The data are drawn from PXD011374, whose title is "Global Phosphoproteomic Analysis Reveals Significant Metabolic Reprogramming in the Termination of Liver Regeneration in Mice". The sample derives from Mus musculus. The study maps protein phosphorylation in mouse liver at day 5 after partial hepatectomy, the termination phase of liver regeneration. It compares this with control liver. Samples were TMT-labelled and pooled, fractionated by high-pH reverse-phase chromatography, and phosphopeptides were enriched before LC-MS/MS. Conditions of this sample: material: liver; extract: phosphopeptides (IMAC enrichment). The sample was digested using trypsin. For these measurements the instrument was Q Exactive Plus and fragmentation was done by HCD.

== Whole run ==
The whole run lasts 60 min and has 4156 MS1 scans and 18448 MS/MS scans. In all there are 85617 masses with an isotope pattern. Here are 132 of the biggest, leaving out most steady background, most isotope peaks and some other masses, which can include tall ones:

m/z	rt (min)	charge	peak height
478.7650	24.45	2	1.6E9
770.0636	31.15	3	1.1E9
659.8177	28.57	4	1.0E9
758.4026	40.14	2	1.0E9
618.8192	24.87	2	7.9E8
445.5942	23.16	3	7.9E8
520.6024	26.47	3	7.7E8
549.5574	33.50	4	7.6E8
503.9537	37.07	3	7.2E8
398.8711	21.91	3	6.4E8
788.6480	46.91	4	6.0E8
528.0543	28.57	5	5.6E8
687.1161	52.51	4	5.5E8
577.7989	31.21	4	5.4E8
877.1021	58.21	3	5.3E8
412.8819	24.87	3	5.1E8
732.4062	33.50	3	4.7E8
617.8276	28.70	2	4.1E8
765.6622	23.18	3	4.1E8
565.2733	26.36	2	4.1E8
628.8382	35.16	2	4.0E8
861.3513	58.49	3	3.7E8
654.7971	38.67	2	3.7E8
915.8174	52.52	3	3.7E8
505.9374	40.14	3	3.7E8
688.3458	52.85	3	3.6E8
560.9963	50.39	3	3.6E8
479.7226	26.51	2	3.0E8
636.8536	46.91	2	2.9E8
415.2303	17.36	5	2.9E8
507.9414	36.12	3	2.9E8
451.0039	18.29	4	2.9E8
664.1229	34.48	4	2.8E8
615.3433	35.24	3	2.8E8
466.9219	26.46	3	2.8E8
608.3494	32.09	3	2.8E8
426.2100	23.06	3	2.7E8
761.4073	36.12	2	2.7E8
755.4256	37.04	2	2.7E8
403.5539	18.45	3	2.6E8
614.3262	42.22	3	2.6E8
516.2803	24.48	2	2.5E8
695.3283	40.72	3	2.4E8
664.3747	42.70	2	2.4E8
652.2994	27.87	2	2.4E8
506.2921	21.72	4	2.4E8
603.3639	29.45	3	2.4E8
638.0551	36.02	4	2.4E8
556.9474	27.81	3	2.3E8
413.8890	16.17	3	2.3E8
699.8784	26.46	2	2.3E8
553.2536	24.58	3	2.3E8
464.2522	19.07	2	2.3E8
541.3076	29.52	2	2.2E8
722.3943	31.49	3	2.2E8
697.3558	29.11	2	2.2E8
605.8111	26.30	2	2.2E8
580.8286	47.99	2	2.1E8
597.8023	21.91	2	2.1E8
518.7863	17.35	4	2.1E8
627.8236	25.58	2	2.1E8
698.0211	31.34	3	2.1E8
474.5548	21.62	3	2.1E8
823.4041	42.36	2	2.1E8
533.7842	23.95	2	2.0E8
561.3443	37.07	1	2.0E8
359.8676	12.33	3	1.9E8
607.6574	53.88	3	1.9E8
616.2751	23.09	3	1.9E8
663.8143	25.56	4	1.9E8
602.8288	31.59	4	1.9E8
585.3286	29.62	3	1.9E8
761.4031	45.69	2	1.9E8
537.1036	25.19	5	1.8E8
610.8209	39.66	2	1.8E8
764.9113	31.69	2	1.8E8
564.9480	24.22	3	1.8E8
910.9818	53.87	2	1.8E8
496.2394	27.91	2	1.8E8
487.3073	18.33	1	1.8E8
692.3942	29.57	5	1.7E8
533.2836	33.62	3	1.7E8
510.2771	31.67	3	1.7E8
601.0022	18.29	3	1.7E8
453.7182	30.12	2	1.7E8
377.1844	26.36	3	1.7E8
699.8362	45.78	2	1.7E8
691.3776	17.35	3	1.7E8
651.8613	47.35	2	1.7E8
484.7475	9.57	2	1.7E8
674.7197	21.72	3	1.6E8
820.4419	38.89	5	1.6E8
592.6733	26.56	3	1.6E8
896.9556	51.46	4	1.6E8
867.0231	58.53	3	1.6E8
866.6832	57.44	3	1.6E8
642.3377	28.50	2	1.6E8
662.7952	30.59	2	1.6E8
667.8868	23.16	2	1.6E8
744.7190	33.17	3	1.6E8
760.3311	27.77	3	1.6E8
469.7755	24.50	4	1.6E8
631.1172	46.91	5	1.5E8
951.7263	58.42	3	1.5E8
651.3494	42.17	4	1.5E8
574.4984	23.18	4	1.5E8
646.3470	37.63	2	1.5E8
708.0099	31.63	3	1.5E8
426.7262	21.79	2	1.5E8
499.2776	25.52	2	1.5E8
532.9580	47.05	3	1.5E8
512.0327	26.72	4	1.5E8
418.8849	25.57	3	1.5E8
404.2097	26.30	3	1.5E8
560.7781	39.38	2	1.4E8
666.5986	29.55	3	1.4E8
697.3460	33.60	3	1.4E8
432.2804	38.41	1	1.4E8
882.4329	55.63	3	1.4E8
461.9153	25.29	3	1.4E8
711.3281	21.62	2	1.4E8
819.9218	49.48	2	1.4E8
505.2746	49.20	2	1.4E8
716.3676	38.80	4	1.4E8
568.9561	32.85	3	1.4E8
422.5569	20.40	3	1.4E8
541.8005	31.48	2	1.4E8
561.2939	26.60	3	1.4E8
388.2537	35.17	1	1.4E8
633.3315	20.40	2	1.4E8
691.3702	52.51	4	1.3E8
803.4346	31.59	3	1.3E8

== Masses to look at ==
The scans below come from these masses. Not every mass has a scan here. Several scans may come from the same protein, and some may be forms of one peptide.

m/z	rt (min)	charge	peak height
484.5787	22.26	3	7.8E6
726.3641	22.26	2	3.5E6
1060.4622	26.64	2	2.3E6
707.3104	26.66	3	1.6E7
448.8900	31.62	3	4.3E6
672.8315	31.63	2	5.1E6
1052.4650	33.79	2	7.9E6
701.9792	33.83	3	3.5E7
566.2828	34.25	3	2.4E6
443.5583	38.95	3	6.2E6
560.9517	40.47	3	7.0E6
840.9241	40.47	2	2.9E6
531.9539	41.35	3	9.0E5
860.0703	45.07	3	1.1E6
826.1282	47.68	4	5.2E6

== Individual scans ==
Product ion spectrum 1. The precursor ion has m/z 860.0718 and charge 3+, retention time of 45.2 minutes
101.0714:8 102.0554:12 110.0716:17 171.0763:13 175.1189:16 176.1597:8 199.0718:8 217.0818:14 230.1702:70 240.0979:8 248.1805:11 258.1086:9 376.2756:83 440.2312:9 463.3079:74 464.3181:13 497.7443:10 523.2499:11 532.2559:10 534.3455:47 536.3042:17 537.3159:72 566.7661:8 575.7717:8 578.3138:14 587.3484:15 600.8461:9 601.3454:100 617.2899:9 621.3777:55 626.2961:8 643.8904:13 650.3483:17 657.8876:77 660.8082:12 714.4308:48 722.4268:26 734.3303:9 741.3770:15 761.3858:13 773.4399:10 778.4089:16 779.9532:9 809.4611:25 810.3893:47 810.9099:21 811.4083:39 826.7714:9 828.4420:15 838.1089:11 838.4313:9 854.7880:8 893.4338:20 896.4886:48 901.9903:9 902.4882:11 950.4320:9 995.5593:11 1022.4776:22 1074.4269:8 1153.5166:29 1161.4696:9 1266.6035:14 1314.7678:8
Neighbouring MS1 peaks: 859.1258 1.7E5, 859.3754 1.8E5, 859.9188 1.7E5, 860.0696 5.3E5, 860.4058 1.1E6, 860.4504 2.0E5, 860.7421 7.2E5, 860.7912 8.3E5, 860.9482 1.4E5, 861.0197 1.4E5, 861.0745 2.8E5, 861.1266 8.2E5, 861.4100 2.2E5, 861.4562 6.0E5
Interpreted peaks: {"Imm-E": 102.0554, "tag ion": 230.1702, "y1": 376.2756, "y7-NH3^2": 440.2312, "y2": 463.3079, "y3": 534.3455, "b3": 578.3138, "y4": 621.3777, "y5": 722.4268, "b4": 741.3770, "y6": 809.4611, "y7": 896.4886, "y8": 995.5593}
Likeliest peptide: [+229.1629]-SFNYS[+79.9663]PSSSTSEVSSTSASK[+229.1629] - firm, 98%
Source protein: Regulation of nuclear pre-mRNA domain-containing protein 2 (Rprd2, Q6NXI6)

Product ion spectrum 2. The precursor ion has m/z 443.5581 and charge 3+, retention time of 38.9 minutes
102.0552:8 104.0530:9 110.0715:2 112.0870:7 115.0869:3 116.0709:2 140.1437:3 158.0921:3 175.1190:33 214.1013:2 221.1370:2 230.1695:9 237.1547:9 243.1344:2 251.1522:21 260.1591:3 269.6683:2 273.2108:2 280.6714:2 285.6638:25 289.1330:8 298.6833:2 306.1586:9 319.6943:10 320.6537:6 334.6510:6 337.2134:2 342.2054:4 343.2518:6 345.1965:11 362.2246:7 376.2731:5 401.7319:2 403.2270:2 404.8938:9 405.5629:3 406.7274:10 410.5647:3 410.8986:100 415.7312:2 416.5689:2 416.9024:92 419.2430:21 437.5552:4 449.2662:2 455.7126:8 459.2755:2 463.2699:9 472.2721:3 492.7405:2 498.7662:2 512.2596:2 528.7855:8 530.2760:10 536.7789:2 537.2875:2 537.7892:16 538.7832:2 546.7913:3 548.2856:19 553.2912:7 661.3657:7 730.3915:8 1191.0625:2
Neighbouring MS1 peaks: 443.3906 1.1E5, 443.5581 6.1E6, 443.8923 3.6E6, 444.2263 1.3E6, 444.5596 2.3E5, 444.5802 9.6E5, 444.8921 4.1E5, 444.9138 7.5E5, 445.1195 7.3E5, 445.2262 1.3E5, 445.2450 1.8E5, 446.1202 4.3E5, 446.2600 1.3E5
Interpreted peaks: {"Imm-E": 102.0552, "Imm-M": 104.0530, "Imm-R-NH3": 112.0870, "y1-NH3": 158.0921, "y1": 175.1190, "tag ion": 230.1695, "internal-LE": 243.1344, "b2^2": 251.1522, "b3-H3PO4^2": 285.6638, "y2-NH3": 289.1330, "y2": 306.1586, "b3^2": 334.6510, "b4-H3PO4^2": 342.2054, "b1": 345.1965, "b5-H3PO4^2": 406.7274, "precursor-H3PO4^3": 410.8986, "y3": 419.2430, "precursor-H2O^3": 437.5552, "b5^2": 455.7126, "b6-H3PO4^2": 463.2699, "y7^2": 492.7405, "b6^2": 512.2596, "b7-H3PO4^2": 528.7855, "y4-H2O": 530.2760, "y4": 548.2856, "y5": 661.3657, "y6-H3PO4": 730.3915}
Likeliest peptide: [+229.1629]-DRS[+79.9663]LEIMR - firm, 99%
Source protein: Secreted phosphoprotein 24 (Spp2, Q8K1I3)

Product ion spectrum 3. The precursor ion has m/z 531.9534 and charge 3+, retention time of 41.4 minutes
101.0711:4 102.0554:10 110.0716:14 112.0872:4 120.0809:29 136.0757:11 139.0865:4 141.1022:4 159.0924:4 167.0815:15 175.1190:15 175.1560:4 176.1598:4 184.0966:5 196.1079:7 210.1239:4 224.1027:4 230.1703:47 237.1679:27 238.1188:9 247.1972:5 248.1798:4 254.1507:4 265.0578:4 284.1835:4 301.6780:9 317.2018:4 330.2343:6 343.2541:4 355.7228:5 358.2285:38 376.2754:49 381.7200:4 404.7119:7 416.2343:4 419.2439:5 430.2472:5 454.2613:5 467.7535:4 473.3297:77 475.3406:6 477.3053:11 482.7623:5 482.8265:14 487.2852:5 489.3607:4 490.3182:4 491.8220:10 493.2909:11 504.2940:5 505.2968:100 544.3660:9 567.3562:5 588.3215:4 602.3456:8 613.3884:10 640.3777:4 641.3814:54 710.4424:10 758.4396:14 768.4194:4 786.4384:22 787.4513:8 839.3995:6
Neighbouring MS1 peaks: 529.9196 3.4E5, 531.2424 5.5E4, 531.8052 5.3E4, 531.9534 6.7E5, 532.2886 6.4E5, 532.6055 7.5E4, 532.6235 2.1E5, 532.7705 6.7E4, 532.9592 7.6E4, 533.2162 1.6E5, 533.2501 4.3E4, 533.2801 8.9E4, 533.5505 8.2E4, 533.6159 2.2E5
Interpreted peaks: {"Imm-Q": 101.0711, "Imm-F": 120.0809, "tag ion": 230.1703, "y2^2": 237.1679, "internal-PS[+79.9663]": 265.0578, "a1": 330.2343, "y5-H3PO4^2": 355.7228, "b1": 358.2285, "y1": 376.2754, "y5^2": 404.7119, "y2": 473.3297, "a2": 477.3053, "b2-H2O": 487.2852, "b2": 505.2968, "y3": 544.3660, "b3": 602.3456, "y4-H3PO4": 613.3884, "y5-H3PO4": 710.4424, "a5": 758.4396, "b5-H2O": 768.4194, "b5": 786.4384}
Likeliest peptide: [+229.1629]-QFPPSPS[+79.9663]APK[+229.1629] - firm, 99%
Source protein: Peroxisomal membrane protein PEX14 (Pex14, Q9R0A0)

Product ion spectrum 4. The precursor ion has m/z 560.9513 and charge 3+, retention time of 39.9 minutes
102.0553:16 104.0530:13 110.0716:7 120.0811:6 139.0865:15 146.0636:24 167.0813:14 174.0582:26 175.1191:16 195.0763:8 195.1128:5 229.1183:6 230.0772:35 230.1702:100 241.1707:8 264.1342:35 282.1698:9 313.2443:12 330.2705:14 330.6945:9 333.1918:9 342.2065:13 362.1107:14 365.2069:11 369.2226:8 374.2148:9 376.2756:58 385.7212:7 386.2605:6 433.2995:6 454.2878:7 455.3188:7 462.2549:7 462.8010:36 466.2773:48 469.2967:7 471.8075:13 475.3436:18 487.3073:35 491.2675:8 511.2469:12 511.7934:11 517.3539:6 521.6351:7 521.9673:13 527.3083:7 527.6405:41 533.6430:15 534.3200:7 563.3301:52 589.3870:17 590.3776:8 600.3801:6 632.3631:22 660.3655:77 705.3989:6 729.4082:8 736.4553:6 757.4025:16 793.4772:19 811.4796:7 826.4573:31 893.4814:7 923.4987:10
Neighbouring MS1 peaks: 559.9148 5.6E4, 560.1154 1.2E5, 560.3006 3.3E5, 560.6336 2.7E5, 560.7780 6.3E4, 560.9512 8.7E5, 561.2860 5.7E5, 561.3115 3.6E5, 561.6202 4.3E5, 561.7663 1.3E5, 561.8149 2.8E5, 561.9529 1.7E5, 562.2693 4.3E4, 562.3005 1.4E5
Interpreted peaks: {"Imm-E": 102.0553, "Imm-M": 104.0530, "a1": 146.0636, "b1": 174.0582, "y1": 175.1191, "tag ion": 230.1702, "y5^2": 282.1698, "y6^2": 330.6945, "internal-PPS[+79.9663]": 362.1107, "y7-H3PO4^2": 365.2069, "y3": 369.2226, "y4": 466.2773, "y9^2": 511.2469, "y5": 563.3301, "a3": 632.3631, "b3": 660.3655, "y7-H3PO4": 729.4082, "y8-H3PO4": 826.4573}
Likeliest peptide: [+42.0106]-MEK[+229.1629]PPS[+79.9663]PPPPPR - firm, 99%
Source protein: Thioredoxin reductase 3 (Txnrd3, Q99MD6)

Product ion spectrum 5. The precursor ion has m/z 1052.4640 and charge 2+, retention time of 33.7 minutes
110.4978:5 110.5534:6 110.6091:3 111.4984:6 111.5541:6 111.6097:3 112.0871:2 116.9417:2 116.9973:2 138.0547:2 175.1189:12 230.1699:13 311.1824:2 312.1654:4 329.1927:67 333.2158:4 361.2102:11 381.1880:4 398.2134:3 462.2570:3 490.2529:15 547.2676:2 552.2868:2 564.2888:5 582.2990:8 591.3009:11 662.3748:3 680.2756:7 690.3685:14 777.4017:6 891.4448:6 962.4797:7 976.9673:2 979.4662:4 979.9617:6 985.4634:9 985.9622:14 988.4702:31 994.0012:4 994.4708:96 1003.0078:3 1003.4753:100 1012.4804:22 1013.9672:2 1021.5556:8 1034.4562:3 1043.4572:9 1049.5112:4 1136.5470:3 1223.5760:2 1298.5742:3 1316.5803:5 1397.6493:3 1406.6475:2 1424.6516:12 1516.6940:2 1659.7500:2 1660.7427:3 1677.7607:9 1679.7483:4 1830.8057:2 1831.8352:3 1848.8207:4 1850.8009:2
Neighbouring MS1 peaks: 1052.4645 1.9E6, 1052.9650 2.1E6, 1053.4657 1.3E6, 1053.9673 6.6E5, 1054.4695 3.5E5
Interpreted peaks: {"Imm-R-NH3": 112.0871, "y1": 175.1189, "tag ion": 230.1699, "y3-H2O": 311.1824, "y3-NH3": 312.1654, "y3": 329.1927, "a1": 333.2158, "b1": 361.2102, "y4-H3PO4": 398.2134, "a2": 462.2570, "b2": 490.2529, "y6-H3PO4": 582.2990, "b3": 591.3009, "a4": 662.3748, "y6": 680.2756, "b4": 690.3685, "b5": 777.4017, "b6": 891.4448, "b7": 962.4797, "precursor-H3PO4^2": 1003.4753, "precursor-H2O^2": 1043.4572, "b8": 1049.5112, "b9": 1136.5470, "b10": 1223.5760, "y14-H3PO4": 1316.5803, "b12-H2O": 1406.6475, "b12": 1424.6516, "y16-H3PO4": 1516.6940, "b15-H3PO4": 1677.7607, "b17-H3PO4": 1831.8352}
Likeliest peptide: [+229.1629]-METVSNASSSSNPSS[+79.9663]PGR - firm, 98%
Source protein: Sister chromatid cohesion protein PDS5 homolog B (Pds5b, Q4VA53)

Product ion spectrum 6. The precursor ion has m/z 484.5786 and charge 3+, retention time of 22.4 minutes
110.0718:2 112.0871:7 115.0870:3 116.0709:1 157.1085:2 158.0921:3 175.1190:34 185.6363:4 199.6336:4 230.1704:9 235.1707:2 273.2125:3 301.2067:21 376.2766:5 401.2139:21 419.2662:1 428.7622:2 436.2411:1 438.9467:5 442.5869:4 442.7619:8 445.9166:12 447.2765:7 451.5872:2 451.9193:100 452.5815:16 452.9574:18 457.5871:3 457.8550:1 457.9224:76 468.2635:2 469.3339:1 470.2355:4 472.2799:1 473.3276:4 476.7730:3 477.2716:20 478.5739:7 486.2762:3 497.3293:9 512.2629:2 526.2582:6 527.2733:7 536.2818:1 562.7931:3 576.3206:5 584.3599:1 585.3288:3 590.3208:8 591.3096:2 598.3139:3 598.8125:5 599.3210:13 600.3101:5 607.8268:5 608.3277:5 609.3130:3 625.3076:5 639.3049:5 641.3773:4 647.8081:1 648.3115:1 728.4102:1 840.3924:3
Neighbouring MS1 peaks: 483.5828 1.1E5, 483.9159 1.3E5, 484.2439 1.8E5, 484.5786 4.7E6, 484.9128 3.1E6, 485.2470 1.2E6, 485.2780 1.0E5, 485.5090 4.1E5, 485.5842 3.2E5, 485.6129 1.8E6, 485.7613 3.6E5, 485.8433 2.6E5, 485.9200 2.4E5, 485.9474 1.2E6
Interpreted peaks: {"Imm-R-NH3": 112.0871, "y1-H2O": 157.1085, "y1-NH3": 158.0921, "y1": 175.1190, "tag ion": 230.1704, "a1": 273.2125, "b1": 301.2067, "y3": 401.2139, "b7^2": 442.7619, "precursor-H3PO4^3": 451.9193, "a3": 469.3339, "y4-H3PO4": 470.2355, "b8-H3PO4^2": 477.2716, "precursor-H2O^3": 478.5739, "b3": 497.3293, "b8^2": 526.2582, "y10-H3PO4^2": 527.2733, "b4": 584.3599, "b10-H3PO4^2": 590.3208, "b10^2": 639.3049, "b5": 641.3773, "b6": 728.4102}
Likeliest peptide: [+229.1629]-APVSGSRS[+79.9663]PER - firm, 99%
Source protein: NF-kappa-B-activating protein (Nkap, Q9D0F4)

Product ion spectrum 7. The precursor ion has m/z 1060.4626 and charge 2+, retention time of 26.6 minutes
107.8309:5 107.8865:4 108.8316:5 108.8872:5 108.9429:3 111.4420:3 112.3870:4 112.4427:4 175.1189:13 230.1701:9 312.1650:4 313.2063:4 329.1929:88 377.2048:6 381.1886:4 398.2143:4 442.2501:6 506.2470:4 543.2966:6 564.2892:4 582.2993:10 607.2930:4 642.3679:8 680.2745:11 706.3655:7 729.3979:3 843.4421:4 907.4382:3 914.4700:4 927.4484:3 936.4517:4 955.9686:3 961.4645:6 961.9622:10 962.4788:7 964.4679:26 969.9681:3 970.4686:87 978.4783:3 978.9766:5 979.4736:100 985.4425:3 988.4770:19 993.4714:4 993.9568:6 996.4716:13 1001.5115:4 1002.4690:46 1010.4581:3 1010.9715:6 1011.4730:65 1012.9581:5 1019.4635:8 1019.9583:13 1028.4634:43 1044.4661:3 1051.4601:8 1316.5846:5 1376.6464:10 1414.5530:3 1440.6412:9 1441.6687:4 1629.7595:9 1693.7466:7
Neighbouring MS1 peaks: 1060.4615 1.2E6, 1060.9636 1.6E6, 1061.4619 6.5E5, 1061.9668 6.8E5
Relative to scan 5, the neutral mass is about 16.00 Da heavier. Recurring here: scan 5's y1, y3 and y6. Shifted by that mass: that scan's b1 to 377.2048, b2 to 506.2470, b3 to 607.2930, b4 to 706.3655, b6 to 907.4382.
Interpreted peaks: {"y1": 175.1189, "tag ion": 230.1701, "y3-NH3": 312.1650, "y3": 329.1929, "b1": 377.2048, "y4-H3PO4": 398.2143, "b2-CH4SO": 442.2501, "b2": 506.2470, "b3-CH4SO": 543.2966, "y6-H3PO4": 582.2993, "b3": 607.2930, "b4-CH4SO": 642.3679, "y6": 680.2745, "b4": 706.3655, "b5-CH4SO": 729.3979, "b6-CH4SO": 843.4421, "b6": 907.4382, "b7-CH4SO": 914.4700, "b7": 978.4783, "b8-CH4SO": 1001.5115, "precursor-H3PO4^2": 1011.4730, "precursor-CH4SO^2": 1028.4634, "y11-H3PO4": 1044.4661, "precursor-H2O^2": 1051.4601, "y14-H3PO4": 1316.5846, "b12-CH4SO": 1376.6464, "y14": 1414.5530, "b12": 1440.6412, "b15-H3PO4": 1693.7466}
Likeliest peptide: [+229.1629]-M[+15.9949]ETVSNASSSSNPSS[+79.9663]PGR - good, 95%
Source protein: Sister chromatid cohesion protein PDS5 homolog B (Pds5b, Q4VA53)

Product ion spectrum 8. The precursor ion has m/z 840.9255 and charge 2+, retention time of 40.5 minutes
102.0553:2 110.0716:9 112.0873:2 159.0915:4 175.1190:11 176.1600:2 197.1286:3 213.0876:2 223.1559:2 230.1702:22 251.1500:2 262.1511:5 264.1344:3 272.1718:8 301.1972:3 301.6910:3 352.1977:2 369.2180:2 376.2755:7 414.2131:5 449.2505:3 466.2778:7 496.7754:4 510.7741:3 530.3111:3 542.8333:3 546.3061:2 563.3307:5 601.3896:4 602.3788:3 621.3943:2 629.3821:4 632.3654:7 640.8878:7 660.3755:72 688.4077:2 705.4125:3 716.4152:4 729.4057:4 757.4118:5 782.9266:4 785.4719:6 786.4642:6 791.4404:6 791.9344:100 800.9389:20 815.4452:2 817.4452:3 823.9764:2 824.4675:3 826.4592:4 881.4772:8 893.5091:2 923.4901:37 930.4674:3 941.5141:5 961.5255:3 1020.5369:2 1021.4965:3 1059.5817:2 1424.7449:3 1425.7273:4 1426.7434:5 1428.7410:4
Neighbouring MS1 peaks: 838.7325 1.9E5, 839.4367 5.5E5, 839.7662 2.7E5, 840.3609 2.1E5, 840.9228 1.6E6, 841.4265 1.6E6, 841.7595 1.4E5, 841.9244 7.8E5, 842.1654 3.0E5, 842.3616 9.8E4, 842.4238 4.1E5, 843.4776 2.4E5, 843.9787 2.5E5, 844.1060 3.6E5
Same neutral mass as scan 4, at another charge. The peaks in common include scan 4's y1, y4 and y5.
Interpreted peaks: {"Imm-E": 102.0553, "Imm-R-NH3": 112.0873, "y1": 175.1190, "tag ion": 230.1702, "y2": 272.1718, "y3-NH3": 352.1977, "y4-NH3": 449.2505, "y4": 466.2778, "b7-H3PO4^2": 510.7741, "y5-NH3": 546.3061, "y5": 563.3307, "a3": 632.3654, "y10-H3PO4^2": 640.8878, "y11-H3PO4^2": 705.4125, "y7-H3PO4": 729.4057, "b4": 757.4118, "precursor-H3PO4^2": 791.9344, "y8-H3PO4": 826.4592, "b6-H3PO4": 923.4901, "b7-H3PO4": 1020.5369, "y9": 1021.4965}
Likeliest peptide: [+42.0106]-MEK[+229.1629]PPS[+79.9663]PPPPPR - firm, 99%
Source protein: Thioredoxin reductase 3 (Txnrd3, Q99MD6)

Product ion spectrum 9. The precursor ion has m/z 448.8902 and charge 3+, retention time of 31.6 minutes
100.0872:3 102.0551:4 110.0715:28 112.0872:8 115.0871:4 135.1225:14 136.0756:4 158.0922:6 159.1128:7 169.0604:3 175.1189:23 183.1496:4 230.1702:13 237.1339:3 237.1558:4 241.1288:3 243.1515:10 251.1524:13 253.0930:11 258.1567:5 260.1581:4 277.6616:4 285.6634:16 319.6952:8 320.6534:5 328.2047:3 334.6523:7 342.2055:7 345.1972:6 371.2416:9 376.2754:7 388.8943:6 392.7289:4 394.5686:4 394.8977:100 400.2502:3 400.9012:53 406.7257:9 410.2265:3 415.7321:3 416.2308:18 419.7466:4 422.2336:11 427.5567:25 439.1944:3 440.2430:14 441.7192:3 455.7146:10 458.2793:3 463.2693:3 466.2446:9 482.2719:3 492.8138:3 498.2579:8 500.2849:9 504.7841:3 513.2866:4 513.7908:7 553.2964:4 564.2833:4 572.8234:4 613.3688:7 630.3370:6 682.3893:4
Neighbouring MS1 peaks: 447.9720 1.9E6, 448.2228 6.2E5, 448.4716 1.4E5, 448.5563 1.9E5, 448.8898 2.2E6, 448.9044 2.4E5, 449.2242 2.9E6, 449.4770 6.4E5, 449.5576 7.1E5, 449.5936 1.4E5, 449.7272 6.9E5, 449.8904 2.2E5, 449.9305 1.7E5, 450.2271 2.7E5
Compared with scan 2, this peptide measures about 16.00 Da heavier. Shared peaks include scan 2's b1, b2^2, b3^2, b5^2 and y1. Moved by the same mass: scan 2's y4 to 564.2833.
Interpreted peaks: {"Imm-E": 102.0551, "Imm-R-NH3": 112.0872, "y1-NH3": 158.0922, "y1": 175.1189, "tag ion": 230.1702, "b2^2": 251.1524, "y2-CH4SO": 258.1567, "b3-H3PO4^2": 285.6634, "b3^2": 334.6523, "b4-H3PO4^2": 342.2055, "b1": 345.1972, "y3-CH4SO": 371.2416, "b5-H3PO4^2": 406.7257, "precursor-H3PO4^3": 416.2308, "precursor-CH4SO^3": 427.5567, "b5^2": 455.7146, "b6-H3PO4^2": 463.2693, "y4-CH4SO": 500.2849, "y4": 564.2833, "y5-CH4SO": 613.3688}
Likeliest peptide: [+229.1629]-DRS[+79.9663]LEIM[+15.9949]R - firm, 99%
Source protein: Secreted phosphoprotein 24 (Spp2, Q8K1I3)

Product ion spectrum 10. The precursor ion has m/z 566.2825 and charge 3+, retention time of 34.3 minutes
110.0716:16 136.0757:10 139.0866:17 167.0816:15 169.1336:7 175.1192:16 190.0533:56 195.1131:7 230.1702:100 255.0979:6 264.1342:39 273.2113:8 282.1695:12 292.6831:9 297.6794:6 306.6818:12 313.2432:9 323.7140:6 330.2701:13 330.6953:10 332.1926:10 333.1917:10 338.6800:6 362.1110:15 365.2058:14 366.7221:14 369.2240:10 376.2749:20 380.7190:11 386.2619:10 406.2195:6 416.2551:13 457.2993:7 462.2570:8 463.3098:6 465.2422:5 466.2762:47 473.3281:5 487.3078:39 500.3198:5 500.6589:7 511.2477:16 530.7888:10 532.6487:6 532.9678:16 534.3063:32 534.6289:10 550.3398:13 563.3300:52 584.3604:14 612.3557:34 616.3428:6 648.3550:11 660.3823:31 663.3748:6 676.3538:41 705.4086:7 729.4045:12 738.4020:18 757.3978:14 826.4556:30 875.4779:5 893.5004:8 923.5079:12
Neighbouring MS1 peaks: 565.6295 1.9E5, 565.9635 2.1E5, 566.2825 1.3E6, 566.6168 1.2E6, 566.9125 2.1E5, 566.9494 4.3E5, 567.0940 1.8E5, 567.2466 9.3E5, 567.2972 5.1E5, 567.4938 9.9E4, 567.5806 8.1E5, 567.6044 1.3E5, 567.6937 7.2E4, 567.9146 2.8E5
Compared with scan 8, the neutral mass is about 15.99 Da heavier. The peaks in common include that scan's y1, y4 and y5.
Interpreted peaks: {"y1": 175.1192, "b1": 190.0533, "tag ion": 230.1702, "b2-CH4SO": 255.0979, "y5^2": 282.1695, "y6^2": 330.6953, "b3^2": 338.6800, "internal-PPS[+79.9663]": 362.1110, "y7-H3PO4^2": 365.2058, "y3": 369.2240, "y9-H3PO4^2": 462.2570, "y4": 466.2762, "y9^2": 511.2477, "y5": 563.3300, "internal-EK[+229.1629]P": 584.3604, "b3-CH4SO": 612.3557, "a3": 648.3550, "y6": 660.3823, "b3": 676.3538, "y11-H3PO4^2": 705.4086, "y7-H3PO4": 729.4045, "y8-H3PO4": 826.4556, "y9-H3PO4": 923.5079}
Likeliest peptide: [+42.0106]-M[+15.9949]EK[+229.1629]PPS[+79.9663]PPPPPR - firm, 99%
Source protein: Thioredoxin reductase 3 (Txnrd3, Q99MD6)

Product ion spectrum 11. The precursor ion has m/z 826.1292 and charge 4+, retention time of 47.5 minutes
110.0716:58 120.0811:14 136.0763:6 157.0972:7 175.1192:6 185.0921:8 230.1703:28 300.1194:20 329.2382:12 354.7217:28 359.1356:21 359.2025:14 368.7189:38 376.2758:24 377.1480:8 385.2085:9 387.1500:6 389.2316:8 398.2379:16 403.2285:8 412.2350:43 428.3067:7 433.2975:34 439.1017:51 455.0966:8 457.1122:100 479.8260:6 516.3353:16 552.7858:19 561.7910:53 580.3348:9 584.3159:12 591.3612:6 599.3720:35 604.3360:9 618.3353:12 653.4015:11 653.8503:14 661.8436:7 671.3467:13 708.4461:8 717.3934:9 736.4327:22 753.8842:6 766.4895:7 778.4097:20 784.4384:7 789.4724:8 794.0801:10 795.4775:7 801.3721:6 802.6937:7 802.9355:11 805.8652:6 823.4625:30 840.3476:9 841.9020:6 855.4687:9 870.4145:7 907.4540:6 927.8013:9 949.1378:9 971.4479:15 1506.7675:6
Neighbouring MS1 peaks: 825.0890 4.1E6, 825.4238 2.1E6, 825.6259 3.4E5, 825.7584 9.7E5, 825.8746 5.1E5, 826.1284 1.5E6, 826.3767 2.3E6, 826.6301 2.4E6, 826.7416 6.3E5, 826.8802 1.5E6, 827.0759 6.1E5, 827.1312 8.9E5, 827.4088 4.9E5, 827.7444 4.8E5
Interpreted peaks: no assignments
Likeliest peptide: not identified

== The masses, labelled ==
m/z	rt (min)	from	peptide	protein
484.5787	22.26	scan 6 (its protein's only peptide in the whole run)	[+229.1629]-APVSGSRS[+79.9663]PER	Nkap (rests on one peptide)
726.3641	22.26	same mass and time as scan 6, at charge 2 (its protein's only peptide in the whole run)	[+229.1629]-APVSGSRS[+79.9663]PER	Nkap (rests on one peptide)
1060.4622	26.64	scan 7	[+229.1629]-M[+15.9949]ETVSNASSSSNPSS[+79.9663]PGR	Pds5b
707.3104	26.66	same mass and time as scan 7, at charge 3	[+229.1629]-M[+15.9949]ETVSNASSSSNPSS[+79.9663]PGR	Pds5b
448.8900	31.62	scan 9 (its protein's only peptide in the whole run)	[+229.1629]-DRS[+79.9663]LEIM[+15.9949]R	Spp2 (rests on one peptide)
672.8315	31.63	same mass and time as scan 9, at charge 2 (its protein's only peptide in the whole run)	[+229.1629]-DRS[+79.9663]LEIM[+15.9949]R	Spp2 (rests on one peptide)
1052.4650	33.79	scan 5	[+229.1629]-METVSNASSSSNPSS[+79.9663]PGR	Pds5b
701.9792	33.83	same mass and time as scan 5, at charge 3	[+229.1629]-METVSNASSSSNPSS[+79.9663]PGR	Pds5b
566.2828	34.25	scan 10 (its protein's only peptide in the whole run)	[+42.0106]-M[+15.9949]EK[+229.1629]PPS[+79.9663]PPPPPR	Txnrd3 (rests on one peptide)
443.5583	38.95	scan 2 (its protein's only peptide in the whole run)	[+229.1629]-DRS[+79.9663]LEIMR	Spp2 (rests on one peptide)
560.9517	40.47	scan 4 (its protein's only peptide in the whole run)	[+42.0106]-MEK[+229.1629]PPS[+79.9663]PPPPPR	Txnrd3 (rests on one peptide)
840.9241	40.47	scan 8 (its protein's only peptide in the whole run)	[+42.0106]-MEK[+229.1629]PPS[+79.9663]PPPPPR	Txnrd3 (rests on one peptide)
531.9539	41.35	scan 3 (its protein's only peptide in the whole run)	[+229.1629]-QFPPSPS[+79.9663]APK[+229.1629]	Pex14 (rests on one peptide)
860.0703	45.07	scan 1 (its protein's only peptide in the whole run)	[+229.1629]-SFNYS[+79.9663]PSSSTSEVSSTSASK[+229.1629]	Rprd2 (rests on one peptide)
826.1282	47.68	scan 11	unlabelled	-